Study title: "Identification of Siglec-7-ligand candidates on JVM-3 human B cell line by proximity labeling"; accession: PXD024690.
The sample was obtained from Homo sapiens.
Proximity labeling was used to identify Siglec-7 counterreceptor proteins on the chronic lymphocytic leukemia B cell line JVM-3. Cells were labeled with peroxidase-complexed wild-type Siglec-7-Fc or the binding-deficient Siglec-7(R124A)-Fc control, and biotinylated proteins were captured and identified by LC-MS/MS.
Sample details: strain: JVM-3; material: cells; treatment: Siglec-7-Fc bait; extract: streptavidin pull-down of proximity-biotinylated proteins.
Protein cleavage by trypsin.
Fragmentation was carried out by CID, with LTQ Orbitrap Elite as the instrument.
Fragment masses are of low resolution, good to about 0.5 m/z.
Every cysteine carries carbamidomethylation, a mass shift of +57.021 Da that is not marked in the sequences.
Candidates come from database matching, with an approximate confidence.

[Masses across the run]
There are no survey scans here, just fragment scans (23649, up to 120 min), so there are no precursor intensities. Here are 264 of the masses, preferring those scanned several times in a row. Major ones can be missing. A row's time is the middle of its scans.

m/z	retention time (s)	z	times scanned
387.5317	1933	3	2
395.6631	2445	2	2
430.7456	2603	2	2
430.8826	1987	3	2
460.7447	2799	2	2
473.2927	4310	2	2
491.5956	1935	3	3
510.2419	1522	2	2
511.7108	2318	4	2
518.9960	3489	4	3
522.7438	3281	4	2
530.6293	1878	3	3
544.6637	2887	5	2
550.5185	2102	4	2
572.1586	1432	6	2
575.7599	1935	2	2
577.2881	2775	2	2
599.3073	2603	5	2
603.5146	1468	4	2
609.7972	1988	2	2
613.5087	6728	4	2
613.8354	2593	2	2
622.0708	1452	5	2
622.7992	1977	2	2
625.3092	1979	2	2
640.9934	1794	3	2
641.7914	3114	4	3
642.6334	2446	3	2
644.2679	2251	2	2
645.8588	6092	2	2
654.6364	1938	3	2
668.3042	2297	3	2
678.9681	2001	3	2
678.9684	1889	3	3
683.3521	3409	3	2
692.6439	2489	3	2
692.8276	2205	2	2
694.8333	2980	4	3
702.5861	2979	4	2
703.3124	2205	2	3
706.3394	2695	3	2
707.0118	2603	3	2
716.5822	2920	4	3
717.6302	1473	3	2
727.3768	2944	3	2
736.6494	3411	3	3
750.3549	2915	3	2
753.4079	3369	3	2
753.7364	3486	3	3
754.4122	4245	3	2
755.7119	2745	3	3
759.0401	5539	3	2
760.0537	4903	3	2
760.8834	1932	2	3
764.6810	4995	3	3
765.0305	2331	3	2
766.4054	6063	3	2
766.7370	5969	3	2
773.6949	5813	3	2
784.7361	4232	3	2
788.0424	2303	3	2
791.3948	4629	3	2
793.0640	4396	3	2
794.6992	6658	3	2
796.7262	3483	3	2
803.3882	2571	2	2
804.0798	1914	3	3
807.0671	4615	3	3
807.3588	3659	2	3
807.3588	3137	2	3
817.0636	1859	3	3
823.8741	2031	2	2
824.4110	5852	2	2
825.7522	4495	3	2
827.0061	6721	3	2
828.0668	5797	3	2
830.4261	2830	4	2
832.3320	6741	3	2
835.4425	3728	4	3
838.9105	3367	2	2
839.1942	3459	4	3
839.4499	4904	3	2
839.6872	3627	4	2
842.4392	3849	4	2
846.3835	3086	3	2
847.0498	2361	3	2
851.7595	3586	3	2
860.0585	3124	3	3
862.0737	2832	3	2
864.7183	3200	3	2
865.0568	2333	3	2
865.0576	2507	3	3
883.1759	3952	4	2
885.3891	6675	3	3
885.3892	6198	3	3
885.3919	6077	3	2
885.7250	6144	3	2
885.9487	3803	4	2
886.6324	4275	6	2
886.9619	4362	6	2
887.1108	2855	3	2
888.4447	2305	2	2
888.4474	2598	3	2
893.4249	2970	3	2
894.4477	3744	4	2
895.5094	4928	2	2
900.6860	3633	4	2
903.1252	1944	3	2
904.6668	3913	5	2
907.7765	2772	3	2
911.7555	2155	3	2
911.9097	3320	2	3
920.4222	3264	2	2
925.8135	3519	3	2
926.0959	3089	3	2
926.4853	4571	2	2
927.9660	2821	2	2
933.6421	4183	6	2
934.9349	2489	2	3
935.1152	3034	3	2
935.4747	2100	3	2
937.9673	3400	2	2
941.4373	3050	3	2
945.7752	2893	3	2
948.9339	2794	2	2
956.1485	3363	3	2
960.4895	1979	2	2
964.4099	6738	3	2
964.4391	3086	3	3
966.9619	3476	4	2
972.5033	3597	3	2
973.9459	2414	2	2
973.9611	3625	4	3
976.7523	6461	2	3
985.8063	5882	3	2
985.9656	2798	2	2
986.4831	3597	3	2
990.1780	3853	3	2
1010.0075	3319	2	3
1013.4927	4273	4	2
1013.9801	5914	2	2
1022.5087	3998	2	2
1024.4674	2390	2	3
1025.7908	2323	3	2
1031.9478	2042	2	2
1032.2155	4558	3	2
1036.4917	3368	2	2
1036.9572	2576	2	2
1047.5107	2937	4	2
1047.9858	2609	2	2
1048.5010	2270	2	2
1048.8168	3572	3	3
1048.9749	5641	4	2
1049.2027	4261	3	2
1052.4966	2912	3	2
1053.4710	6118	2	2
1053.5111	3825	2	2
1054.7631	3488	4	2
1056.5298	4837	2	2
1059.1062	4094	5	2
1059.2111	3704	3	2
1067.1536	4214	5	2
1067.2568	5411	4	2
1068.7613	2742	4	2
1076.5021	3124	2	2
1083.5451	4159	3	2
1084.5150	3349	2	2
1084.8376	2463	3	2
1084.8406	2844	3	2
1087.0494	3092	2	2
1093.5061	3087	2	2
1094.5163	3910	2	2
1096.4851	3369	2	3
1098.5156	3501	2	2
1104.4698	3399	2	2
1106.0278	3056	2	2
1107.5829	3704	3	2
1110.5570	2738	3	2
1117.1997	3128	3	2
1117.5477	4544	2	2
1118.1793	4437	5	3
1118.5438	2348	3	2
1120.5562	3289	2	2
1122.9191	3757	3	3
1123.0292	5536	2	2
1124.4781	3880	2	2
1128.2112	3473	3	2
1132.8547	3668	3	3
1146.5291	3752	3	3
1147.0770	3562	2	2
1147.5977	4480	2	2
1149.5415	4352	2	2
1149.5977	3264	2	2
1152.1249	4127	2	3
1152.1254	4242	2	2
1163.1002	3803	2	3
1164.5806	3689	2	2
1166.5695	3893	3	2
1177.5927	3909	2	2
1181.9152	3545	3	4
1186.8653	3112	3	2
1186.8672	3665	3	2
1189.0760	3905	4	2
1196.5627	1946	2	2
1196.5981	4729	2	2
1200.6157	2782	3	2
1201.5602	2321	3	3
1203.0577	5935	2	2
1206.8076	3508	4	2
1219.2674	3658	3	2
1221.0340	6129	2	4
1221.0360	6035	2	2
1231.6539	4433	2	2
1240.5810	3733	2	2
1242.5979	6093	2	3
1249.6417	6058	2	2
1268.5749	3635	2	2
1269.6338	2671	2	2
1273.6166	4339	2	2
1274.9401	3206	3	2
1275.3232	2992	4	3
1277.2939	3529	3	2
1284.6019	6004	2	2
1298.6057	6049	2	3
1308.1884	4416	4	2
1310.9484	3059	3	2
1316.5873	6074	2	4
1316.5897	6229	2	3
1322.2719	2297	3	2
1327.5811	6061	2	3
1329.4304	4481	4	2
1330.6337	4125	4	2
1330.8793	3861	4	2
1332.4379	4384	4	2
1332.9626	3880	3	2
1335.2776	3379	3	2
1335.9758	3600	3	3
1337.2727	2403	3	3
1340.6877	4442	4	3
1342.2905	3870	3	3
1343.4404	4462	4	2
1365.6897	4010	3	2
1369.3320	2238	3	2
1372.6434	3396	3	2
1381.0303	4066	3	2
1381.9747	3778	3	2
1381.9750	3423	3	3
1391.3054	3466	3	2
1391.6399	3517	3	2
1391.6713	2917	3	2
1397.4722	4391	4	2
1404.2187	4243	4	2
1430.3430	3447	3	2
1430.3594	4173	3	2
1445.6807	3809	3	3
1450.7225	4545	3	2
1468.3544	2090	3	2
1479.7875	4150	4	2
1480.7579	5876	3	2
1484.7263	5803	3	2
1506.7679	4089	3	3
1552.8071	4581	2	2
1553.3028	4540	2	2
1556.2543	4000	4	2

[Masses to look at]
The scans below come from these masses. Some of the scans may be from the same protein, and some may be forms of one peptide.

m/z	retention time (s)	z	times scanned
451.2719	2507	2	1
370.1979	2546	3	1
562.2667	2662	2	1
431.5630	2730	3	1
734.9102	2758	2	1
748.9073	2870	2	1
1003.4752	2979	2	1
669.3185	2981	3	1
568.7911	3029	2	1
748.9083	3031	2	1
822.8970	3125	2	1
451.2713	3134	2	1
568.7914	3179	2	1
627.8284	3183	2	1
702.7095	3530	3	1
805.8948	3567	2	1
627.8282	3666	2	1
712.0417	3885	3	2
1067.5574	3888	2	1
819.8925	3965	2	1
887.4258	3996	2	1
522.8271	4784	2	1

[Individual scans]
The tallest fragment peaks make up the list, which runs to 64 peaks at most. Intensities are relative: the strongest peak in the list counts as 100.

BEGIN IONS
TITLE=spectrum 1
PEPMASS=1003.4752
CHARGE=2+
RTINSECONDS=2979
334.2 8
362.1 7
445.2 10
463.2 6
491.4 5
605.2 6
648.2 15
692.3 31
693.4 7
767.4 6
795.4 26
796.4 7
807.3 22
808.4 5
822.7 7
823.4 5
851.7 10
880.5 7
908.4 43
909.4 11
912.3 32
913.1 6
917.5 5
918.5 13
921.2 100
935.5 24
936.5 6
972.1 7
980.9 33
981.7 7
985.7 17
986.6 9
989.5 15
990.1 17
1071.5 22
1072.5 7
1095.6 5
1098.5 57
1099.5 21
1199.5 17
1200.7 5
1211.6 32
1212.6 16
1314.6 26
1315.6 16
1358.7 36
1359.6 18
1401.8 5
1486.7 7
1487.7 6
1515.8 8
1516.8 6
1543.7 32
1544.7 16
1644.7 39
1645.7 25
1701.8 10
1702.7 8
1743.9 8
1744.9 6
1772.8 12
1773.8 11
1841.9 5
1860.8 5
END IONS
Possible peptides:
* [Formyl]-HPVTGQFLYQDSNWASK (very likely, 90%)
Source protein: Transferrin receptor protein 1 (TFRC, P02786)
Peak annotations:
* 921.2 = y16++
* 1098.5 = y9
* 908.4 = b8
* 1644.7 = y14
* 1358.7 = y11
* 1543.7 = y13
* 1211.6 = y10
* 692.3 = y6
* 1314.6 = b11
* 795.4 = b7
* 1645.7 = y14 isotope
* 935.5 = y8
* 807.3 = y7
* 1071.5 = b9
* 1099.5 = y9 isotope
* 1359.6 = y11 isotope
* 1199.5 = b10
* 1544.7 = y13 isotope
* 1212.6 = y10 isotope
* 1315.6 = b11 isotope
* 648.2 = b6
* 1772.8 = b15
* 909.4 = b8 isotope
* 1773.8 = b15 isotope
* 1701.8 = b14
* 445.2 = b4-H2O
* 334.2 = a3
* 1702.7 = b14 isotope
* 1743.9 = y15
* 1515.8 = b13
* 1072.5 = b9 isotope
* 880.5 = a8
* 1486.7 = y12
* 693.4 = y6 isotope
* 796.4 = b7 isotope
* 362.1 = b3
* 605.2 = y5
* 936.5 = y8 isotope
* 463.2 = b4
* 1744.9 = y15 isotope
* 1516.8 = b13 isotope
* 767.4 = a7
* 1401.8 = b12
* 491.4 = y4
* 808.4 = y7 isotope
* 1200.7 = b10 isotope
* 917.5 = y8-H2O
* 1841.9 = b16-H2O

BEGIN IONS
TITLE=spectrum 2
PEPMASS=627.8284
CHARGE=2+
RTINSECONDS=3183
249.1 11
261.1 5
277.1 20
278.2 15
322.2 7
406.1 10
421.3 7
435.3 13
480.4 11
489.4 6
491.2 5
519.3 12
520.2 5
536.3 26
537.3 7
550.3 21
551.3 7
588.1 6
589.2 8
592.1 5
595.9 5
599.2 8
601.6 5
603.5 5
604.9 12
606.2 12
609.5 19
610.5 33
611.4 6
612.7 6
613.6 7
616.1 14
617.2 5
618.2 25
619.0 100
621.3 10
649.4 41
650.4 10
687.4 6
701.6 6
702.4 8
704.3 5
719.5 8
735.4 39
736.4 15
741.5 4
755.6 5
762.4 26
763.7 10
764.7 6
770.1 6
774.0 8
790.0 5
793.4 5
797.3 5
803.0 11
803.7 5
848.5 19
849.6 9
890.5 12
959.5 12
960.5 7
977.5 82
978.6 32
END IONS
Possible peptides:
* YNSQLLS[Formyl]FVR (very likely, 90%)
Source protein: Transferrin receptor protein 1 (TFRC, P02786)
Peak annotations:
* 619.0 = precursor-H2O++
* 977.5 = y8
* 649.4 = y5
* 978.6 = y8 isotope
* 536.3 = y4
* 762.4 = y6
* 606.2 = b5
* 959.5 = y8-H2O
* 519.3 = y4-NH3
* 890.5 = y7
* 480.4 = y8-H2O++
* 650.4 = y5 isotope
* 589.2 = b5-NH3
* 719.5 = b6
* 702.4 = b6-NH3
* 537.3 = y4 isotope
* 421.3 = y3
* 489.4 = y8++
* 520.2 = y4-NH3 isotope
* 261.1 = b2-NH3

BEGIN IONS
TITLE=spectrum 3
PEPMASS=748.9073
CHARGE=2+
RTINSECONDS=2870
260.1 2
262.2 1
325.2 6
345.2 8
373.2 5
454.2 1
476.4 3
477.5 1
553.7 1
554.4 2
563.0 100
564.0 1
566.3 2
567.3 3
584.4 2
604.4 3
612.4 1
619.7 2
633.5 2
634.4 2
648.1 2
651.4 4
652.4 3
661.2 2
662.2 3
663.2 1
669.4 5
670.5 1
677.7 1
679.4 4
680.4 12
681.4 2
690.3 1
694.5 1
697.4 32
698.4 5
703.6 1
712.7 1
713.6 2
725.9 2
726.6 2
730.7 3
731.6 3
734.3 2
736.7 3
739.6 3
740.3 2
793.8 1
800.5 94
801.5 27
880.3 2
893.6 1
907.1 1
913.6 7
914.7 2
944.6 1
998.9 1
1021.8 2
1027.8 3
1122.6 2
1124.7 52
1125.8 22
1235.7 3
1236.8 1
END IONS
Possible peptides:
* [Formyl]-SSGLPNIPVQTISR (toss-up, 40%)
* S[Formyl]SGLPNIPVQTISR (long shot, 20%)
* SS[Formyl]GLPNIPVQTISR (long shot, 20%)
* anything else (long shot, 20%)
Source protein: Transferrin receptor protein 1 (TFRC, P02786)
Peak annotations (best match):
* 563.0 = y10++
* 800.5 = y7
* 1124.7 = y10
* 697.4 = b7
* 801.5 = y7 isotope
* 1125.8 = y10 isotope
* 680.4 = b7-NH3
* 345.2 = a4
* 913.6 = y8
* 669.4 = a7
* 698.4 = b7 isotope
* 373.2 = b4
* 679.4 = b7-H2O
* 476.4 = y4
* 604.4 = y5
* 567.3 = b6-NH3
* 1235.7 = b12
* 1027.8 = y9
* 648.1 = y12++
* 681.4 = b7-NH3 isotope
* 1021.8 = b10
* 619.7 = y11++
* 584.4 = b6
* 914.7 = y8 isotope
* 1122.6 = b11
* 1236.8 = b12 isotope
* 262.2 = y2
* 477.5 = y4 isotope

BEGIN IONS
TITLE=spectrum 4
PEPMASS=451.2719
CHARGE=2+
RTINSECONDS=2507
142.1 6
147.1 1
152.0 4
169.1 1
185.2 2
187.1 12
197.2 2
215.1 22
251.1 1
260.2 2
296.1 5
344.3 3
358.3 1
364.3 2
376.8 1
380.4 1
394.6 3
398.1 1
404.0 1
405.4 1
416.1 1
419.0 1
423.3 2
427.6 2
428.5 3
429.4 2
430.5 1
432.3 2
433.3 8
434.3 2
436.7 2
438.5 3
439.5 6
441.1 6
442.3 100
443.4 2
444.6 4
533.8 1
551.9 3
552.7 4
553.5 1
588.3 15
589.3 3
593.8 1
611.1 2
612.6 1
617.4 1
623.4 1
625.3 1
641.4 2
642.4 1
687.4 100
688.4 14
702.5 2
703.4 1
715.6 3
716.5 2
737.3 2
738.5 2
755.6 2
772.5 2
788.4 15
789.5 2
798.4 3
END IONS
Possible peptides:
* LTVS[Formyl]NVLK (very likely, 90%)
Source protein: Transferrin receptor protein 1 (TFRC, P02786)
Peak annotations:
* 687.4 = y6
* 442.3 = precursor-H2O++
* 215.1 = b2
* 788.4 = y7
* 588.3 = y5
* 688.4 = y6 isotope
* 187.1 = a2
* 296.1 = b3-H2O
* 344.3 = y6++
* 589.3 = y5 isotope
* 789.5 = y7 isotope
* 737.3 = b7-H2O
* 197.2 = b2-H2O

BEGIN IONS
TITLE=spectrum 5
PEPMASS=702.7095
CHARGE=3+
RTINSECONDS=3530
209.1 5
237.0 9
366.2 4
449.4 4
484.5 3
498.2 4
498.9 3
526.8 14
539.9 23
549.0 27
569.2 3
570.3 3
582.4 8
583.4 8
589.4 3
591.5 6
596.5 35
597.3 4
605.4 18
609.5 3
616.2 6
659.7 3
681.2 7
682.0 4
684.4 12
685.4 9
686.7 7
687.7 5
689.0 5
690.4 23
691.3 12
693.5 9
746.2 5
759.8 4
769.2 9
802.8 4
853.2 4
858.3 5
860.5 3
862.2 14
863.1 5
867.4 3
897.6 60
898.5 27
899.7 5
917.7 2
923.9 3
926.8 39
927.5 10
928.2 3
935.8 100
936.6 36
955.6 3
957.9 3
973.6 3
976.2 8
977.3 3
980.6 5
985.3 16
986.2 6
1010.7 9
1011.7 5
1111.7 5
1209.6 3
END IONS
Possible peptides:
* HVFWGSGSHTLPALLENLK (near certain, 99%)
Source protein: Transferrin receptor protein 1 (TFRC, P02786)
Peak annotations:
* 935.8 = y17++
* 897.6 = y8
* 926.8 = y17-H2O++
* 596.5 = b11-H2O++
* 549.0 = b10++
* 898.5 = y8 isotope
* 539.9 = b10-H2O++
* 605.4 = b11++
* 985.3 = y18++
* 862.2 = y16++
* 237.0 = b2
* 1010.7 = y9
* 769.2 = y15++
* 976.2 = y18-H2O++
* 1111.7 = y10
* 980.6 = b18++
* 209.1 = a2
* 746.2 = b14++
* 1011.7 = y9 isotope
* 449.4 = y8++
* 570.3 = b4
* 1209.6 = b11

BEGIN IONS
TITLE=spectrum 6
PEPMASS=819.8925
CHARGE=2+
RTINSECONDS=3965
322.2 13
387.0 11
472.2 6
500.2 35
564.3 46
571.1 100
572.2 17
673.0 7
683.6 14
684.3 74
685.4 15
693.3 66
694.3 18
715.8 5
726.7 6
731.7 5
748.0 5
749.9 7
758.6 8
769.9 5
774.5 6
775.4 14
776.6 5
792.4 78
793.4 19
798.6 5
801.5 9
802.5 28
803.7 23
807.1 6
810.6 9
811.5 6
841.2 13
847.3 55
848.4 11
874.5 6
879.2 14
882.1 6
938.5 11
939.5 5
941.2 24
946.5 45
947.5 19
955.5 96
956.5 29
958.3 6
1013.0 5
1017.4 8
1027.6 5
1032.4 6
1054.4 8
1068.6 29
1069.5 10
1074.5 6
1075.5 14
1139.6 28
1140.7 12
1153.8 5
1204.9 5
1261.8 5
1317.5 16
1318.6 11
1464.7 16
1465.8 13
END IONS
Possible peptides:
* [Formyl]-DENLALYVENQFR (very likely, 90%)
Source protein: Transferrin receptor protein 1 (TFRC, P02786)
Peak annotations:
* 571.1 = b5
* 955.5 = y7
* 792.4 = y6
* 684.3 = b6
* 693.3 = y5
* 847.3 = b7
* 564.3 = y4
* 946.5 = b8
* 500.2 = b4
* 1068.6 = y8
* 956.5 = y7 isotope
* 1139.6 = y9
* 793.4 = y6 isotope
* 947.5 = b8 isotope
* 694.3 = y5 isotope
* 572.2 = b5 isotope
* 1317.5 = b11
* 1464.7 = b12
* 685.4 = b6 isotope
* 775.4 = y6-NH3
* 1075.5 = b9
* 322.2 = y2
* 1465.8 = b12 isotope
* 1140.7 = y9 isotope
* 848.4 = b7 isotope
* 387.0 = b3
* 938.5 = y7-NH3
* 1318.6 = b11 isotope
* 1069.5 = y8 isotope
* 774.5 = y6-H2O
* 472.2 = a4
* 939.5 = y7-NH3 isotope
* 776.6 = y6-NH3 isotope

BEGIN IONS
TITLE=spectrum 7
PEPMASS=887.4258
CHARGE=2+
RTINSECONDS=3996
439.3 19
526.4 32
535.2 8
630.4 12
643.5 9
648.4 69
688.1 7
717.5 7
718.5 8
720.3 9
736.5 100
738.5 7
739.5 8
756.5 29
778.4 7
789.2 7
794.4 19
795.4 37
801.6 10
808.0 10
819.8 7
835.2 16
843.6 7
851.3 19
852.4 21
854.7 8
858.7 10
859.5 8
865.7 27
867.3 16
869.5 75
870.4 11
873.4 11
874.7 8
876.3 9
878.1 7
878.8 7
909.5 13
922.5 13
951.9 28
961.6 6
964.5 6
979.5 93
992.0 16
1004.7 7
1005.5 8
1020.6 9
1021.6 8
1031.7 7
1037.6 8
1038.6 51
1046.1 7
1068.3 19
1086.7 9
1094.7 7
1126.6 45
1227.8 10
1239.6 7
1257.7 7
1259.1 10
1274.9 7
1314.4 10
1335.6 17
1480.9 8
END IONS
Possible peptides:
* [Formyl]-SAFSNLFGGEPLSYTR (likely, 80%)
* S[Formyl]AFSNLFGGEPLSYTR (long shot, 10%)
* anything else (long shot, 10%)
Source protein: Transferrin receptor protein 1 (TFRC, P02786)
Peak annotations (best match):
* 736.5 = y6
* 979.5 = y9
* 648.4 = b6
* 1038.6 = b10
* 1126.6 = y10
* 795.4 = b7
* 526.4 = y4
* 865.7 = y7
* 852.4 = b8
* 794.4 = y14++
* 439.3 = y3
* 1335.6 = b13
* 909.5 = b9
* 922.5 = y8
* 630.4 = b6-H2O
* 535.2 = b5
* 718.5 = y6-H2O
* 1239.6 = y11
* 778.4 = b7-NH3
* 961.6 = y9-H2O

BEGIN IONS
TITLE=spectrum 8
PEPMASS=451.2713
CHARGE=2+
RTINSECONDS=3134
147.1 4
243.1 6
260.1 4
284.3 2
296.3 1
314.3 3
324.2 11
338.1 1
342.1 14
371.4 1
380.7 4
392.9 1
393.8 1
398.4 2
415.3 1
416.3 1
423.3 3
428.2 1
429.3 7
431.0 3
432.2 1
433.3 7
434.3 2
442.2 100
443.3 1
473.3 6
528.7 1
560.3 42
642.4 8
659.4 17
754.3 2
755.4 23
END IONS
Possible peptides:
* [Formyl]-LTVSNVLK (very likely, 85%)
* anything else (long shot, 15%)
Source protein: Transferrin receptor protein 1 (TFRC, P02786)
Peak annotations:
* 442.2 = precursor-H2O++
* 560.3 = y5
* 755.4 = b7
* 659.4 = y6
* 342.1 = b3
* 324.2 = b3-H2O
* 429.3 = b4
* 473.3 = y4
* 380.7 = y7++
* 147.1 = y1
* 260.1 = y2
* 314.3 = a3

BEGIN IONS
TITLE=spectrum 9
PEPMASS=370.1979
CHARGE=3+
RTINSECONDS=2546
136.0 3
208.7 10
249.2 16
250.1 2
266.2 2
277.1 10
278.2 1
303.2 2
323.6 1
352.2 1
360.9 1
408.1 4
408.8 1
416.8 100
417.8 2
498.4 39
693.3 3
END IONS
Possible peptides:
* LYWDDLKR (near certain, 99%)
Source protein: Transferrin receptor protein 1 (TFRC, P02786)
Peak annotations:
* 416.8 = y6++
* 498.4 = y7++
* 249.2 = a2
* 277.1 = b2
* 208.7 = y3++
* 136.0 = immonium Y
* 693.3 = b5

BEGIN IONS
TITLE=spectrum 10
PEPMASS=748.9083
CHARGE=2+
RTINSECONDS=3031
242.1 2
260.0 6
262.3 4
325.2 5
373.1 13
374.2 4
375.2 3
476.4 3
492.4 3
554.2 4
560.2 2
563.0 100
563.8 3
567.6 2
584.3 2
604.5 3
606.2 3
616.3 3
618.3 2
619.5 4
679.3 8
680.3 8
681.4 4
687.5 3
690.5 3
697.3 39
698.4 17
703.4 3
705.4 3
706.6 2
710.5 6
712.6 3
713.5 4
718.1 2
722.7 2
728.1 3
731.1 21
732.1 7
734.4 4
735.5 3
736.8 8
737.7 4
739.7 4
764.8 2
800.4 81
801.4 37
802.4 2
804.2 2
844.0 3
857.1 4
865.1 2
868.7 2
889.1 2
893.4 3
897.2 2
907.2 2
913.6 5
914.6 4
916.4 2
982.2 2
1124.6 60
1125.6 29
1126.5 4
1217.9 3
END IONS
Possible peptides:
* SS[Formyl]GLPNIPVQTISR (toss-up, 45%)
* [Formyl]-SSGLPNIPVQTISR (long shot, 30%)
* S[Formyl]SGLPNIPVQTISR (long shot, 10%)
* anything else (long shot, 15%)
Source protein: Transferrin receptor protein 1 (TFRC, P02786)
Peak annotations (best match):
* 563.0 = y10++
* 800.4 = y7
* 1124.6 = y10
* 697.3 = b7
* 801.4 = y7 isotope
* 1125.6 = y10 isotope
* 698.4 = b7 isotope
* 373.1 = b4
* 680.3 = b7-NH3
* 679.3 = b7-H2O
* 260.0 = b3
* 913.6 = y8
* 681.4 = b7-NH3 isotope
* 619.5 = y11++
* 374.2 = b4 isotope
* 703.4 = y6
* 893.4 = b9
* 705.4 = y13++
* 375.2 = y3
* 242.1 = b3-H2O
* 584.3 = b6

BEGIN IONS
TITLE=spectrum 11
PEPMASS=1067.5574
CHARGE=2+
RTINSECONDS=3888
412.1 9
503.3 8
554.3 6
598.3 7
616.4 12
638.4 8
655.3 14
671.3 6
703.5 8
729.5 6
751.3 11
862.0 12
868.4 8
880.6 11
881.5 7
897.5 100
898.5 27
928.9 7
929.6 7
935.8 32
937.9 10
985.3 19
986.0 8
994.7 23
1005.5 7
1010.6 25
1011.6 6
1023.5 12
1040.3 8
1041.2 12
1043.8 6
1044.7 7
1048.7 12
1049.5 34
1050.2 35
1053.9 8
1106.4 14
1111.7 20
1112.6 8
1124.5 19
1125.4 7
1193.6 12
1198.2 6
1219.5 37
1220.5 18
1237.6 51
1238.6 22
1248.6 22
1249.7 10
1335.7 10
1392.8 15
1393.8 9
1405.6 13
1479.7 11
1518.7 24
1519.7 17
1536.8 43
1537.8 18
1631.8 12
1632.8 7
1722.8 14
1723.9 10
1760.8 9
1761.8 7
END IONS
Against scan 5, this peptide measures about 27.99 Da heavier. The peaks in common include scan 5's y8, y9, y10, y16++ and y17++. Moved by the same mass, divided by the ion's charge: scan 5's b4 to 598.3, b11 to 1237.6, b18++ to 994.7.
Possible peptides:
* [Formyl]-HVFWGSGSHTLPALLENLK (very likely, 90%)
Source protein: Transferrin receptor protein 1 (TFRC, P02786)
Peak annotations:
* 897.5 = y8
* 1237.6 = b11
* 1536.8 = y15
* 1219.5 = b11-H2O
* 935.8 = y17++
* 898.5 = y8 isotope
* 1010.6 = y9
* 1518.7 = b14
* 994.7 = b18++
* 1238.6 = b11 isotope
* 1248.6 = y11
* 1111.7 = y10
* 1124.5 = b10
* 1537.8 = y15 isotope
* 1220.5 = b11-H2O isotope
* 1519.7 = b14 isotope
* 1392.8 = y13
* 1106.4 = b10-H2O
* 1722.8 = y16
* 655.3 = b5
* 1405.6 = b13
* 1631.8 = b15
* 862.0 = y16++
* 616.4 = y5
* 1023.5 = b9
* 880.6 = y8-NH3
* 1479.7 = y14
* 1335.7 = y12
* 1249.7 = y11 isotope
* 937.9 = b17++
* 1723.9 = y16 isotope
* 412.1 = b3
* 1760.8 = b16
* 1393.8 = y13 isotope
* 703.5 = b13++
* 503.3 = y4
* 1112.6 = y10 isotope
* 868.4 = b8-H2O
* 1005.5 = b9-H2O
* 1761.8 = b16 isotope
* 1632.8 = b15 isotope
* 1125.4 = b10 isotope
* 881.5 = y8-NH3 isotope
* 598.3 = b4
* 1011.6 = y9 isotope
* 729.5 = y6

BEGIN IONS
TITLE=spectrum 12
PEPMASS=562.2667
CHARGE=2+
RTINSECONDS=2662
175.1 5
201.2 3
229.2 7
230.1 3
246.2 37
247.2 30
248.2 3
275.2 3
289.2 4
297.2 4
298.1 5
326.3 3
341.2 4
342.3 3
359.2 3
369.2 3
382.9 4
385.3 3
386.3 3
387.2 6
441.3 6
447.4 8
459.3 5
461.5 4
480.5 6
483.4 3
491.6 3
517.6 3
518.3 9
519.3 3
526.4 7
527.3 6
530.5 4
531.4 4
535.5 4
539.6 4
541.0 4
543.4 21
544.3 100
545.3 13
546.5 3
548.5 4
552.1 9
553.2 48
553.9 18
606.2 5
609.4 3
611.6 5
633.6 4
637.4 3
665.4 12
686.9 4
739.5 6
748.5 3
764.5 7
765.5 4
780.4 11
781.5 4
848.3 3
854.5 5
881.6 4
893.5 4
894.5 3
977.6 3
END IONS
Possible peptides:
* [Formyl]-LTTDFGNAEK (very likely, 85%)
* anything else (long shot, 15%)
Source protein: Transferrin receptor protein 1 (TFRC, P02786)
Peak annotations:
* 553.2 = precursor-H2O++
* 665.4 = y6
* 780.4 = y7
* 518.3 = y5
* 606.2 = b5
* 459.3 = b4
* 881.6 = y8
* 781.5 = y7 isotope
* 848.3 = b8
* 977.6 = b9
* 326.3 = b3-H2O
* 519.3 = y5 isotope

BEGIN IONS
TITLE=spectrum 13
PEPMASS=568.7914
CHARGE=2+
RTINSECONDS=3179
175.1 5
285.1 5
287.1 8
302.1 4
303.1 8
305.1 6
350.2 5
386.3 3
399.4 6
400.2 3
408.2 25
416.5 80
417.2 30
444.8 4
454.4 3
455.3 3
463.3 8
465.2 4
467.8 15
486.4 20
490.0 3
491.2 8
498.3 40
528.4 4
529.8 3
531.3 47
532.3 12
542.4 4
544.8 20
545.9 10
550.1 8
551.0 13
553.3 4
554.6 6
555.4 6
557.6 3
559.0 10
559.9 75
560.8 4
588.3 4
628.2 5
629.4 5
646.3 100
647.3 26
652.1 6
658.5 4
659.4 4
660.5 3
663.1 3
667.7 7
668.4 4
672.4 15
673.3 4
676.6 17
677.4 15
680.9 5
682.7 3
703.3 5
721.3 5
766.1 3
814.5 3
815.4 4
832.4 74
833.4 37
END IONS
Against scan 9, this peptide measures about 28.00 Da heavier. Recurring here: scan 9's y6++ and y7++. Shifted by that mass: scan 9's b2 to 305.1, b5 to 721.3.
Possible peptides:
* [Formyl]-LYWDDLKR (very likely, 85%)
* anything else (long shot, 15%)
Source protein: Transferrin receptor protein 1 (TFRC, P02786)
Peak annotations:
* 646.3 = y5
* 416.5 = y6++
* 559.9 = precursor-H2O++
* 832.4 = y6
* 531.3 = y4
* 498.3 = y7++
* 833.4 = y6 isotope
* 647.3 = y5 isotope
* 532.3 = y4 isotope
* 463.3 = a3
* 491.2 = b3
* 287.1 = b2-H2O
* 303.1 = y2
* 305.1 = b2
* 721.3 = b5
* 628.2 = y5-H2O
* 175.1 = y1
* 703.3 = b5-H2O
* 588.3 = b4-H2O
* 815.4 = y6-NH3

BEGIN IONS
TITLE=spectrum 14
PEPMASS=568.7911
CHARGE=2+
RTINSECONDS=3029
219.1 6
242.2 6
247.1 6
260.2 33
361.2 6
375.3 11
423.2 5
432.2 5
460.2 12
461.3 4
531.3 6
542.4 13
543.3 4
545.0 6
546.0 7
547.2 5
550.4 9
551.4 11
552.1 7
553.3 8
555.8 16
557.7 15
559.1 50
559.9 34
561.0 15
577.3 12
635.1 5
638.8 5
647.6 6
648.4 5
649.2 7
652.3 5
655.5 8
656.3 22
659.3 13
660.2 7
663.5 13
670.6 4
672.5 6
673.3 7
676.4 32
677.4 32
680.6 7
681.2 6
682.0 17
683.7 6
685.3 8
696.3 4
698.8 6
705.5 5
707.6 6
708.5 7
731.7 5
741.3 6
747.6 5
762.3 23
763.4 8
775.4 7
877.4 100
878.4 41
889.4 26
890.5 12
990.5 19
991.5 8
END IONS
Possible peptides:
* [Formyl]-RLYWDDLK (likely, 70%)
* anything else (long shot, 30%)
Source protein: Transferrin receptor protein 1 (TFRC, P02786), if the peptide is right
Peak annotations:
* 877.4 = b6
* 878.4 = b6 isotope
* 260.2 = y2
* 676.4 = y5
* 762.3 = b5
* 990.5 = b7
* 659.3 = y5-NH3
* 375.3 = y3
* 763.4 = b5 isotope
* 991.5 = b7 isotope
* 660.2 = y5-NH3 isotope
* 242.2 = y2-H2O

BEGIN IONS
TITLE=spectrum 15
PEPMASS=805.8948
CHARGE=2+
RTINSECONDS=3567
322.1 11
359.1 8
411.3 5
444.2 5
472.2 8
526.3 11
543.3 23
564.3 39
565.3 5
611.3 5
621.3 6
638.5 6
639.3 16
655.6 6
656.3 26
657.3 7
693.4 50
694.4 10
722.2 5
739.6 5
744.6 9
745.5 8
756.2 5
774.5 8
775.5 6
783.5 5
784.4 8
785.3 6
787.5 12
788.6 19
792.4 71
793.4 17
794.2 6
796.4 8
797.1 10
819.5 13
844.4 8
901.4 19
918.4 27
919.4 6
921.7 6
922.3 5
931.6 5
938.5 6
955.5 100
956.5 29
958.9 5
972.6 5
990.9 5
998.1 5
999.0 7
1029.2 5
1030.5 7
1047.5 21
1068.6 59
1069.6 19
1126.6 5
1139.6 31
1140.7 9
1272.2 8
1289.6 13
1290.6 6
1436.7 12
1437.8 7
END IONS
Compared with scan 6, the neutral mass is about 28.00 Da lighter. Recurring here: scan 6's y2, y4, y5, y6, y7, y8 and y9. Moved by the same mass: that scan's b3 to 359.1, b4 to 472.2, b5 to 543.3, b6 to 656.3, b7 to 819.5.
Possible peptides:
* DENLALYVENQFR (near certain, 99%)
Source protein: Transferrin receptor protein 1 (TFRC, P02786)
Peak annotations:
* 955.5 = y7
* 792.4 = y6
* 1068.6 = y8
* 693.4 = y5
* 564.3 = y4
* 1139.6 = y9
* 956.5 = y7 isotope
* 918.4 = b8
* 656.3 = b6
* 543.3 = b5
* 1047.5 = b9
* 901.4 = b8-NH3
* 1069.6 = y8 isotope
* 793.4 = y6 isotope
* 639.3 = b6-NH3
* 1289.6 = b11
* 819.5 = b7
* 1436.7 = b12
* 526.3 = b5-NH3
* 322.1 = y2
* 694.4 = y5 isotope
* 797.1 = precursor-H2O++
* 1140.7 = y9 isotope
* 774.5 = y6-H2O
* 472.2 = b4
* 359.1 = b3
* 657.3 = b6 isotope
* 1437.8 = b12 isotope
* 1030.5 = b9-NH3
* 938.5 = y7-NH3
* 919.4 = b8 isotope
* 638.5 = b6-H2O
* 1290.6 = b11 isotope
* 565.3 = y4 isotope
* 444.2 = a4

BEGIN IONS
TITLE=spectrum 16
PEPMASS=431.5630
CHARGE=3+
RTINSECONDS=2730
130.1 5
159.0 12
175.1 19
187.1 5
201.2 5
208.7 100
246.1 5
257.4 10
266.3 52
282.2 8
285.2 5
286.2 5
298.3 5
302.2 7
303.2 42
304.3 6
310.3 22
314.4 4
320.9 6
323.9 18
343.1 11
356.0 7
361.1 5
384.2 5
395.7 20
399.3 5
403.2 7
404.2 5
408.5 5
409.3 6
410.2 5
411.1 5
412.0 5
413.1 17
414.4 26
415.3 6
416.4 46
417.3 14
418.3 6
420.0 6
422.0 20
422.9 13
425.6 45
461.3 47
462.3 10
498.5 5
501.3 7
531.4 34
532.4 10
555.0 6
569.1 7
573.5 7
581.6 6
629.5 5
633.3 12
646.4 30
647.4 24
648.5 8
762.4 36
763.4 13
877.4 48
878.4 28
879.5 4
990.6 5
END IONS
Compared with scan 13, this peptide measures about 156.10 Da heavier. Shared peaks include scan 13's y1, y2, y4 and y5. Moved by the same mass: that scan's b2 to 461.3 (b3 here), b5 to 877.4 (b6 here).
Possible peptides:
* [Formyl]-RLYWDDLKR (likely, 80%)
* anything else (long shot, 20%)
Source protein: Transferrin receptor protein 1 (TFRC, P02786), if the peptide is right
Peak annotations:
* 208.7 = y3++
* 266.3 = y4++
* 877.4 = b6
* 461.3 = b3
* 416.4 = y3
* 425.6 = precursor-H2O+++
* 303.2 = y2
* 762.4 = b5
* 531.4 = y4
* 646.4 = y5
* 878.4 = b6 isotope
* 175.1 = y1
* 323.9 = y5++
* 417.3 = y3 isotope
* 763.4 = b5 isotope
* 159.0 = immonium W
* 462.3 = b3 isotope
* 257.4 = y4-H2O++
* 532.4 = y4 isotope
* 555.0 = y8++
* 285.2 = y2-H2O
* 298.3 = b2
* 990.6 = b7
* 399.3 = y3-NH3

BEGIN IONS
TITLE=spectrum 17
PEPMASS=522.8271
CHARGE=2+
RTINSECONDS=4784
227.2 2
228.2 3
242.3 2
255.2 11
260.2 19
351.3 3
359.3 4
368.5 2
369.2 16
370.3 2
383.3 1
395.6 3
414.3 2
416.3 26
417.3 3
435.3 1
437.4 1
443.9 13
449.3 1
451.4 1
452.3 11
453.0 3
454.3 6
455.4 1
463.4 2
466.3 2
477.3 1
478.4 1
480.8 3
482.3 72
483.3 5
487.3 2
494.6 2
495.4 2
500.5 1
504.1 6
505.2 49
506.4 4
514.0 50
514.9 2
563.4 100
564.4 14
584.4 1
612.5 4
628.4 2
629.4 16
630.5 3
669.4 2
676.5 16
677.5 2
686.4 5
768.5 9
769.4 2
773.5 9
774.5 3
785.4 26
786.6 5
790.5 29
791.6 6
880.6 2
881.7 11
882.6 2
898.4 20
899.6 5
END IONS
Possible peptides:
* [Formyl]-ILNIFGVIK (very likely, 90%)
Source protein: Transferrin receptor protein 1 (TFRC, P02786)
Peak annotations:
* 563.4 = y5
* 482.3 = b4
* 514.0 = precursor-H2O++
* 790.5 = y7
* 416.3 = y4
* 785.4 = b7
* 898.4 = b8
* 260.2 = y2
* 369.2 = b3
* 676.5 = y6
* 629.4 = b5
* 564.4 = y5 isotope
* 452.3 = y8++
* 255.2 = b2
* 768.5 = b7-NH3
* 773.5 = y7-NH3
* 791.6 = y7 isotope
* 686.4 = b6
* 483.3 = b4 isotope
* 786.6 = b7 isotope
* 899.6 = b8 isotope
* 359.3 = y3
* 612.5 = b5-NH3
* 417.3 = y4 isotope
* 774.5 = y7-NH3 isotope
* 351.3 = b3-H2O
* 630.5 = b5 isotope
* 880.6 = b8-H2O
* 370.3 = b3 isotope
* 677.5 = y6 isotope
* 769.4 = b7-NH3 isotope

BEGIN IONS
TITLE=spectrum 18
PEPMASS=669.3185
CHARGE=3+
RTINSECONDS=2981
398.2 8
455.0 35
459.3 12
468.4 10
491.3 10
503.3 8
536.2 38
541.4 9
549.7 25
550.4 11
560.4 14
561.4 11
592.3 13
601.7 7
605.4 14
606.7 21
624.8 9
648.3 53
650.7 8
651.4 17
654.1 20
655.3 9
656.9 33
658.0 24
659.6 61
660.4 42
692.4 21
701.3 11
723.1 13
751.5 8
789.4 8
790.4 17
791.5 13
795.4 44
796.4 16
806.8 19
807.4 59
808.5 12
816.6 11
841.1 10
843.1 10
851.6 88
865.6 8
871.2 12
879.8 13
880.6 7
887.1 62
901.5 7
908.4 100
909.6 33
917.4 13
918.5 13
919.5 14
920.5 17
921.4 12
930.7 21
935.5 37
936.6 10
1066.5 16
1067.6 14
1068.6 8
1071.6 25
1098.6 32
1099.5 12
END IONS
The same neutral mass as scan 1, at another charge and at about the same time. Shared peaks include that scan's b8, b9, y4, y5, y6, y7, y8 and y9.
Possible peptides:
* [Formyl]-HPVTGQFLYQDSNWASK (likely, 70%)
* HPVT[Formyl]GQFLYQDSNWASK (long shot, 10%)
* anything else (long shot, 20%)
Source protein: Transferrin receptor protein 1 (TFRC, P02786), if the peptide is right
Peak annotations (best match):
* 908.4 = b8
* 851.6 = b14++
* 887.1 = b15++
* 807.4 = y7
* 648.3 = b6
* 795.4 = b7
* 536.2 = b9++
* 935.5 = y8
* 455.0 = b8++
* 909.6 = b8 isotope
* 1098.6 = y9
* 1071.6 = b9
* 606.7 = y10++
* 930.7 = b16++
* 692.4 = y6
* 796.4 = b7 isotope
* 605.4 = y5
* 808.5 = y7 isotope
* 1099.5 = y9 isotope
* 701.3 = b12++
* 936.6 = y8 isotope
* 491.3 = y4
* 468.4 = y8++
* 789.4 = y7-H2O
* 398.2 = b7++
* 503.3 = b5-NH3

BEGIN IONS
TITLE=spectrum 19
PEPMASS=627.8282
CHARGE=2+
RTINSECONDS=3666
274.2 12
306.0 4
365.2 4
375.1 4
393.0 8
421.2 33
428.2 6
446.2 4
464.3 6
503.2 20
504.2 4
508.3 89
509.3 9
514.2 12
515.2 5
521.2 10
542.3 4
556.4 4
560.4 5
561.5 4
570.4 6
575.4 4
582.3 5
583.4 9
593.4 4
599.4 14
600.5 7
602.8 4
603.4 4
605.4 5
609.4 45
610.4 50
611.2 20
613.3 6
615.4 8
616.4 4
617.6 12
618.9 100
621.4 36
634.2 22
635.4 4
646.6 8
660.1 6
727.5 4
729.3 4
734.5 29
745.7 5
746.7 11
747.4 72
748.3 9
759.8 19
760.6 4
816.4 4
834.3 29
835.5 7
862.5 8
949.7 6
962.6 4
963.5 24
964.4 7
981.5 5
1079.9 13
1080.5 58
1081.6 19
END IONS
Possible peptides:
* [Formyl]-YNSQLLSFVR (very likely, 90%)
Source protein: Transferrin receptor protein 1 (TFRC, P02786)
Peak annotations:
* 618.9 = precursor-H2O++
* 508.3 = y4
* 747.4 = b6
* 1080.5 = b9
* 621.4 = y5
* 421.2 = y3
* 834.3 = b7
* 734.5 = y6
* 963.5 = b8-H2O
* 634.2 = b5
* 503.2 = b4-H2O
* 1081.6 = b9 isotope
* 274.2 = y2
* 521.2 = b4
* 509.3 = y4 isotope
* 748.3 = b6 isotope
* 393.0 = b3
* 862.5 = y7
* 835.5 = b7 isotope
* 981.5 = b8
* 603.4 = y5-H2O
* 365.2 = a3
* 816.4 = b7-H2O
* 375.1 = b3-H2O
* 635.4 = b5 isotope
* 306.0 = b2
* 729.3 = b6-H2O

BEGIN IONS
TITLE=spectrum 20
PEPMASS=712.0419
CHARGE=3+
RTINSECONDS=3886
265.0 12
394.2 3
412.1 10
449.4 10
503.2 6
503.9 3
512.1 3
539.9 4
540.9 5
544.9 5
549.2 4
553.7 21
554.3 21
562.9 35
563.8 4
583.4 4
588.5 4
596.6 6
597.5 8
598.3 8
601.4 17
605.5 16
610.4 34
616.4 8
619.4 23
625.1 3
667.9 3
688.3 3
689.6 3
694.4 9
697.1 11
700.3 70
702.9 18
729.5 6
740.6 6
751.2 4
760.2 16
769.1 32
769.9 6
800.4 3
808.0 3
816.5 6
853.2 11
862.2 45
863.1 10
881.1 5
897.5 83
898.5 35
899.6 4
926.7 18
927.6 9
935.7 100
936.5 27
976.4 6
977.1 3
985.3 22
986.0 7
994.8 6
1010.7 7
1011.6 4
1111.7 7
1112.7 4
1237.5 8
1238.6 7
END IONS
The same neutral mass as scan 11, at another charge and at about the same time. Recurring here: that scan's y4, y5, y6, y8, y9, y10, y16++ and y17++.
Possible peptides:
* [Formyl]-HVFWGSGSHTLPALLENLK (likely, 70%)
* anything else (long shot, 30%)
Source protein: Transferrin receptor protein 1 (TFRC, P02786), if the peptide is right
Peak annotations:
* 935.7 = y17++
* 897.5 = y8
* 862.2 = y16++
* 898.5 = y8 isotope
* 562.9 = b10++
* 610.4 = b11-H2O++
* 769.1 = y15++
* 619.4 = b11++
* 985.3 = y18++ or b18-H2O++
* 553.7 = b10-H2O++
* 760.2 = b14++ or y15-H2O++
* 265.0 = b2
* 697.1 = y13++
* 853.2 = y16-H2O++
* 412.1 = b3
* 449.4 = y8++
* 694.4 = b13-H2O++
* 616.4 = y5
* 1237.5 = b11
* 1010.7 = y9
* 1238.6 = b11 isotope
* 1111.7 = y10
* 503.2 = y4
* 816.5 = b15++
* 729.5 = y6
* 740.6 = y14++
* 881.1 = b16++
* 1011.6 = y9 isotope
* 1112.7 = y10 isotope
* 800.4 = y7
* 625.1 = y11++
* 667.9 = b12++
* 512.1 = b9++
* 394.2 = b3-H2O

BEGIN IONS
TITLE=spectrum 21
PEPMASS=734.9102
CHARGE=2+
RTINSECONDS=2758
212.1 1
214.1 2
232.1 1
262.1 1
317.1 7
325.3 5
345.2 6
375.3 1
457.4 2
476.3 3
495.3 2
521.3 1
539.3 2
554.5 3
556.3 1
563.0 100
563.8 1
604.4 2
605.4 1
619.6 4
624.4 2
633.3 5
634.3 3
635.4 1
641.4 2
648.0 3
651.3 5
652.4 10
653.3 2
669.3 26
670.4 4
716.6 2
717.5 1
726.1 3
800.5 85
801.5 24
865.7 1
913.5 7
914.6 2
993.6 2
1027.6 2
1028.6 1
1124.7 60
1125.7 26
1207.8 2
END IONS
Possible peptides:
* SSGLPNIPVQTISR (near certain, 99%)
Source protein: Transferrin receptor protein 1 (TFRC, P02786)
Peak annotations:
* 563.0 = y10++
* 800.5 = y7
* 1124.7 = y10
* 1125.7 = y10 isotope
* 669.3 = b7
* 801.5 = y7 isotope
* 652.4 = b7-NH3
* 913.5 = y8
* 317.1 = a4
* 345.2 = b4
* 651.3 = b7-H2O
* 670.4 = b7 isotope
* 619.6 = y11++
* 648.0 = y12++
* 476.3 = y4
* 726.1 = precursor-H2O++
* 1207.8 = b12
* 539.3 = b6-NH3
* 604.4 = y5
* 914.6 = y8 isotope
* 214.1 = b3-H2O
* 653.3 = b7-NH3 isotope
* 262.1 = y2
* 556.3 = b6
* 375.3 = y3
* 232.1 = b3
* 605.4 = y5 isotope

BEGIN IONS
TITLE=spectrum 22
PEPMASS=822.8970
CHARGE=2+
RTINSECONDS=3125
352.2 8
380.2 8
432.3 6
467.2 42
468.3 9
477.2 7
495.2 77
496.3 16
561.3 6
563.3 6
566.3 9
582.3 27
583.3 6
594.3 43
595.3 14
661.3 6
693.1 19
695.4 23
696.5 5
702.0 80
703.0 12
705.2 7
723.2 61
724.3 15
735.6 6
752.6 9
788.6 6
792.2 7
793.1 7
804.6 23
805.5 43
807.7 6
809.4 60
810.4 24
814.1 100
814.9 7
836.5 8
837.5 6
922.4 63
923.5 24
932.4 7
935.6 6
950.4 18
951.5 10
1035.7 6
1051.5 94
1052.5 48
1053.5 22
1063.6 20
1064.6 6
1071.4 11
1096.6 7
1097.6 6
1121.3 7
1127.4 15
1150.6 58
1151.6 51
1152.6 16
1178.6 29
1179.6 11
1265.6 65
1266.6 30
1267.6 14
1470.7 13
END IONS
Possible peptides:
* [Formyl]-LTHDVELNLDYER (likely, 80%)
* LT[Formyl]HDVELNLDYER (long shot, 5%)
* anything else (long shot, 15%)
Source protein: Transferrin receptor protein 1 (TFRC, P02786)
Peak annotations (best match):
* 814.1 = precursor-H2O++
* 1051.5 = y8
* 702.0 = y11++
* 495.2 = b4
* 1265.6 = y10
* 922.4 = y7
* 723.2 = b6
* 809.4 = y6
* 1150.6 = y9
* 1151.6 = y9 isotope
* 1052.5 = y8 isotope
* 594.3 = b5
* 467.2 = y3
* 1266.6 = y10 isotope
* 1178.6 = b10
* 582.3 = y4
* 810.4 = y6 isotope
* 923.5 = y7 isotope
* 695.4 = y5
* 1063.6 = b9
* 950.4 = b8
* 496.3 = b4 isotope
* 724.3 = b6 isotope
* 595.3 = b5 isotope
* 1470.7 = b12
* 1179.6 = b10 isotope
* 951.5 = b8 isotope
* 468.3 = y3 isotope
* 752.6 = y12++
* 566.3 = a5
* 380.2 = b3
* 836.5 = b7
* 352.2 = a3
* 705.2 = b6-H2O
* 477.2 = b4-H2O
* 932.4 = b8-H2O
* 1064.6 = b9 isotope
* 583.3 = y4 isotope
* 696.5 = y5 isotope

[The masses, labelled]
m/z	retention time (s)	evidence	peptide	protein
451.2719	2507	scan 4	LTVS[Formyl]NVLK	TFRC
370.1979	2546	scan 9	LYWDDLKR	TFRC
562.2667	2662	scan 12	[Formyl]-LTTDFGNAEK	TFRC
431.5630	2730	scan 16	[Formyl]-RLYWDDLKR (uncertain)	TFRC, if the peptide is right
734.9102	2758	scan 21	SSGLPNIPVQTISR	TFRC
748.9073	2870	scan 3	[Formyl]-SSGLPNIPVQTISR (site uncertain)	TFRC
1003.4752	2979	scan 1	[Formyl]-HPVTGQFLYQDSNWASK	TFRC
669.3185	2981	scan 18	[Formyl]-HPVTGQFLYQDSNWASK (uncertain)	TFRC, if the peptide is right
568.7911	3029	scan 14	[Formyl]-RLYWDDLK (uncertain)	TFRC, if the peptide is right
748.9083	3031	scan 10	SS[Formyl]GLPNIPVQTISR (site uncertain)	TFRC
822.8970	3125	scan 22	[Formyl]-LTHDVELNLDYER (site uncertain)	TFRC
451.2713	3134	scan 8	[Formyl]-LTVSNVLK	TFRC
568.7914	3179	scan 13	[Formyl]-LYWDDLKR	TFRC
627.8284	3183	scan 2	YNSQLLS[Formyl]FVR	TFRC
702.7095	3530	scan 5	HVFWGSGSHTLPALLENLK	TFRC
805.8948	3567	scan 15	DENLALYVENQFR	TFRC
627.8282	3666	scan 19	[Formyl]-YNSQLLSFVR	TFRC
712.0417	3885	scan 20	[Formyl]-HVFWGSGSHTLPALLENLK (uncertain)	TFRC, if the peptide is right
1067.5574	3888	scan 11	[Formyl]-HVFWGSGSHTLPALLENLK	TFRC
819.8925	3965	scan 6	[Formyl]-DENLALYVENQFR	TFRC
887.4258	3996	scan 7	[Formyl]-SAFSNLFGGEPLSYTR (site uncertain)	TFRC
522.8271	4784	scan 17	[Formyl]-ILNIFGVIK	TFRC

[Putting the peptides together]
- Scans 1, 2, 3, 4, 5, 6, 7, 8, 9, 10, 11, 12, 13, 15, 17, 19, 21 and 22: 11 peptides of Transferrin receptor protein 1 (TFRC, P02786). These scans cover residues 7-22, 122-129, 162-174, 326-339, 375-382, 386-394, 515-531, 601-623, 656-665 and 699-717 of its 760 residues. Scans 14, 16, 18 and 20 may belong here too.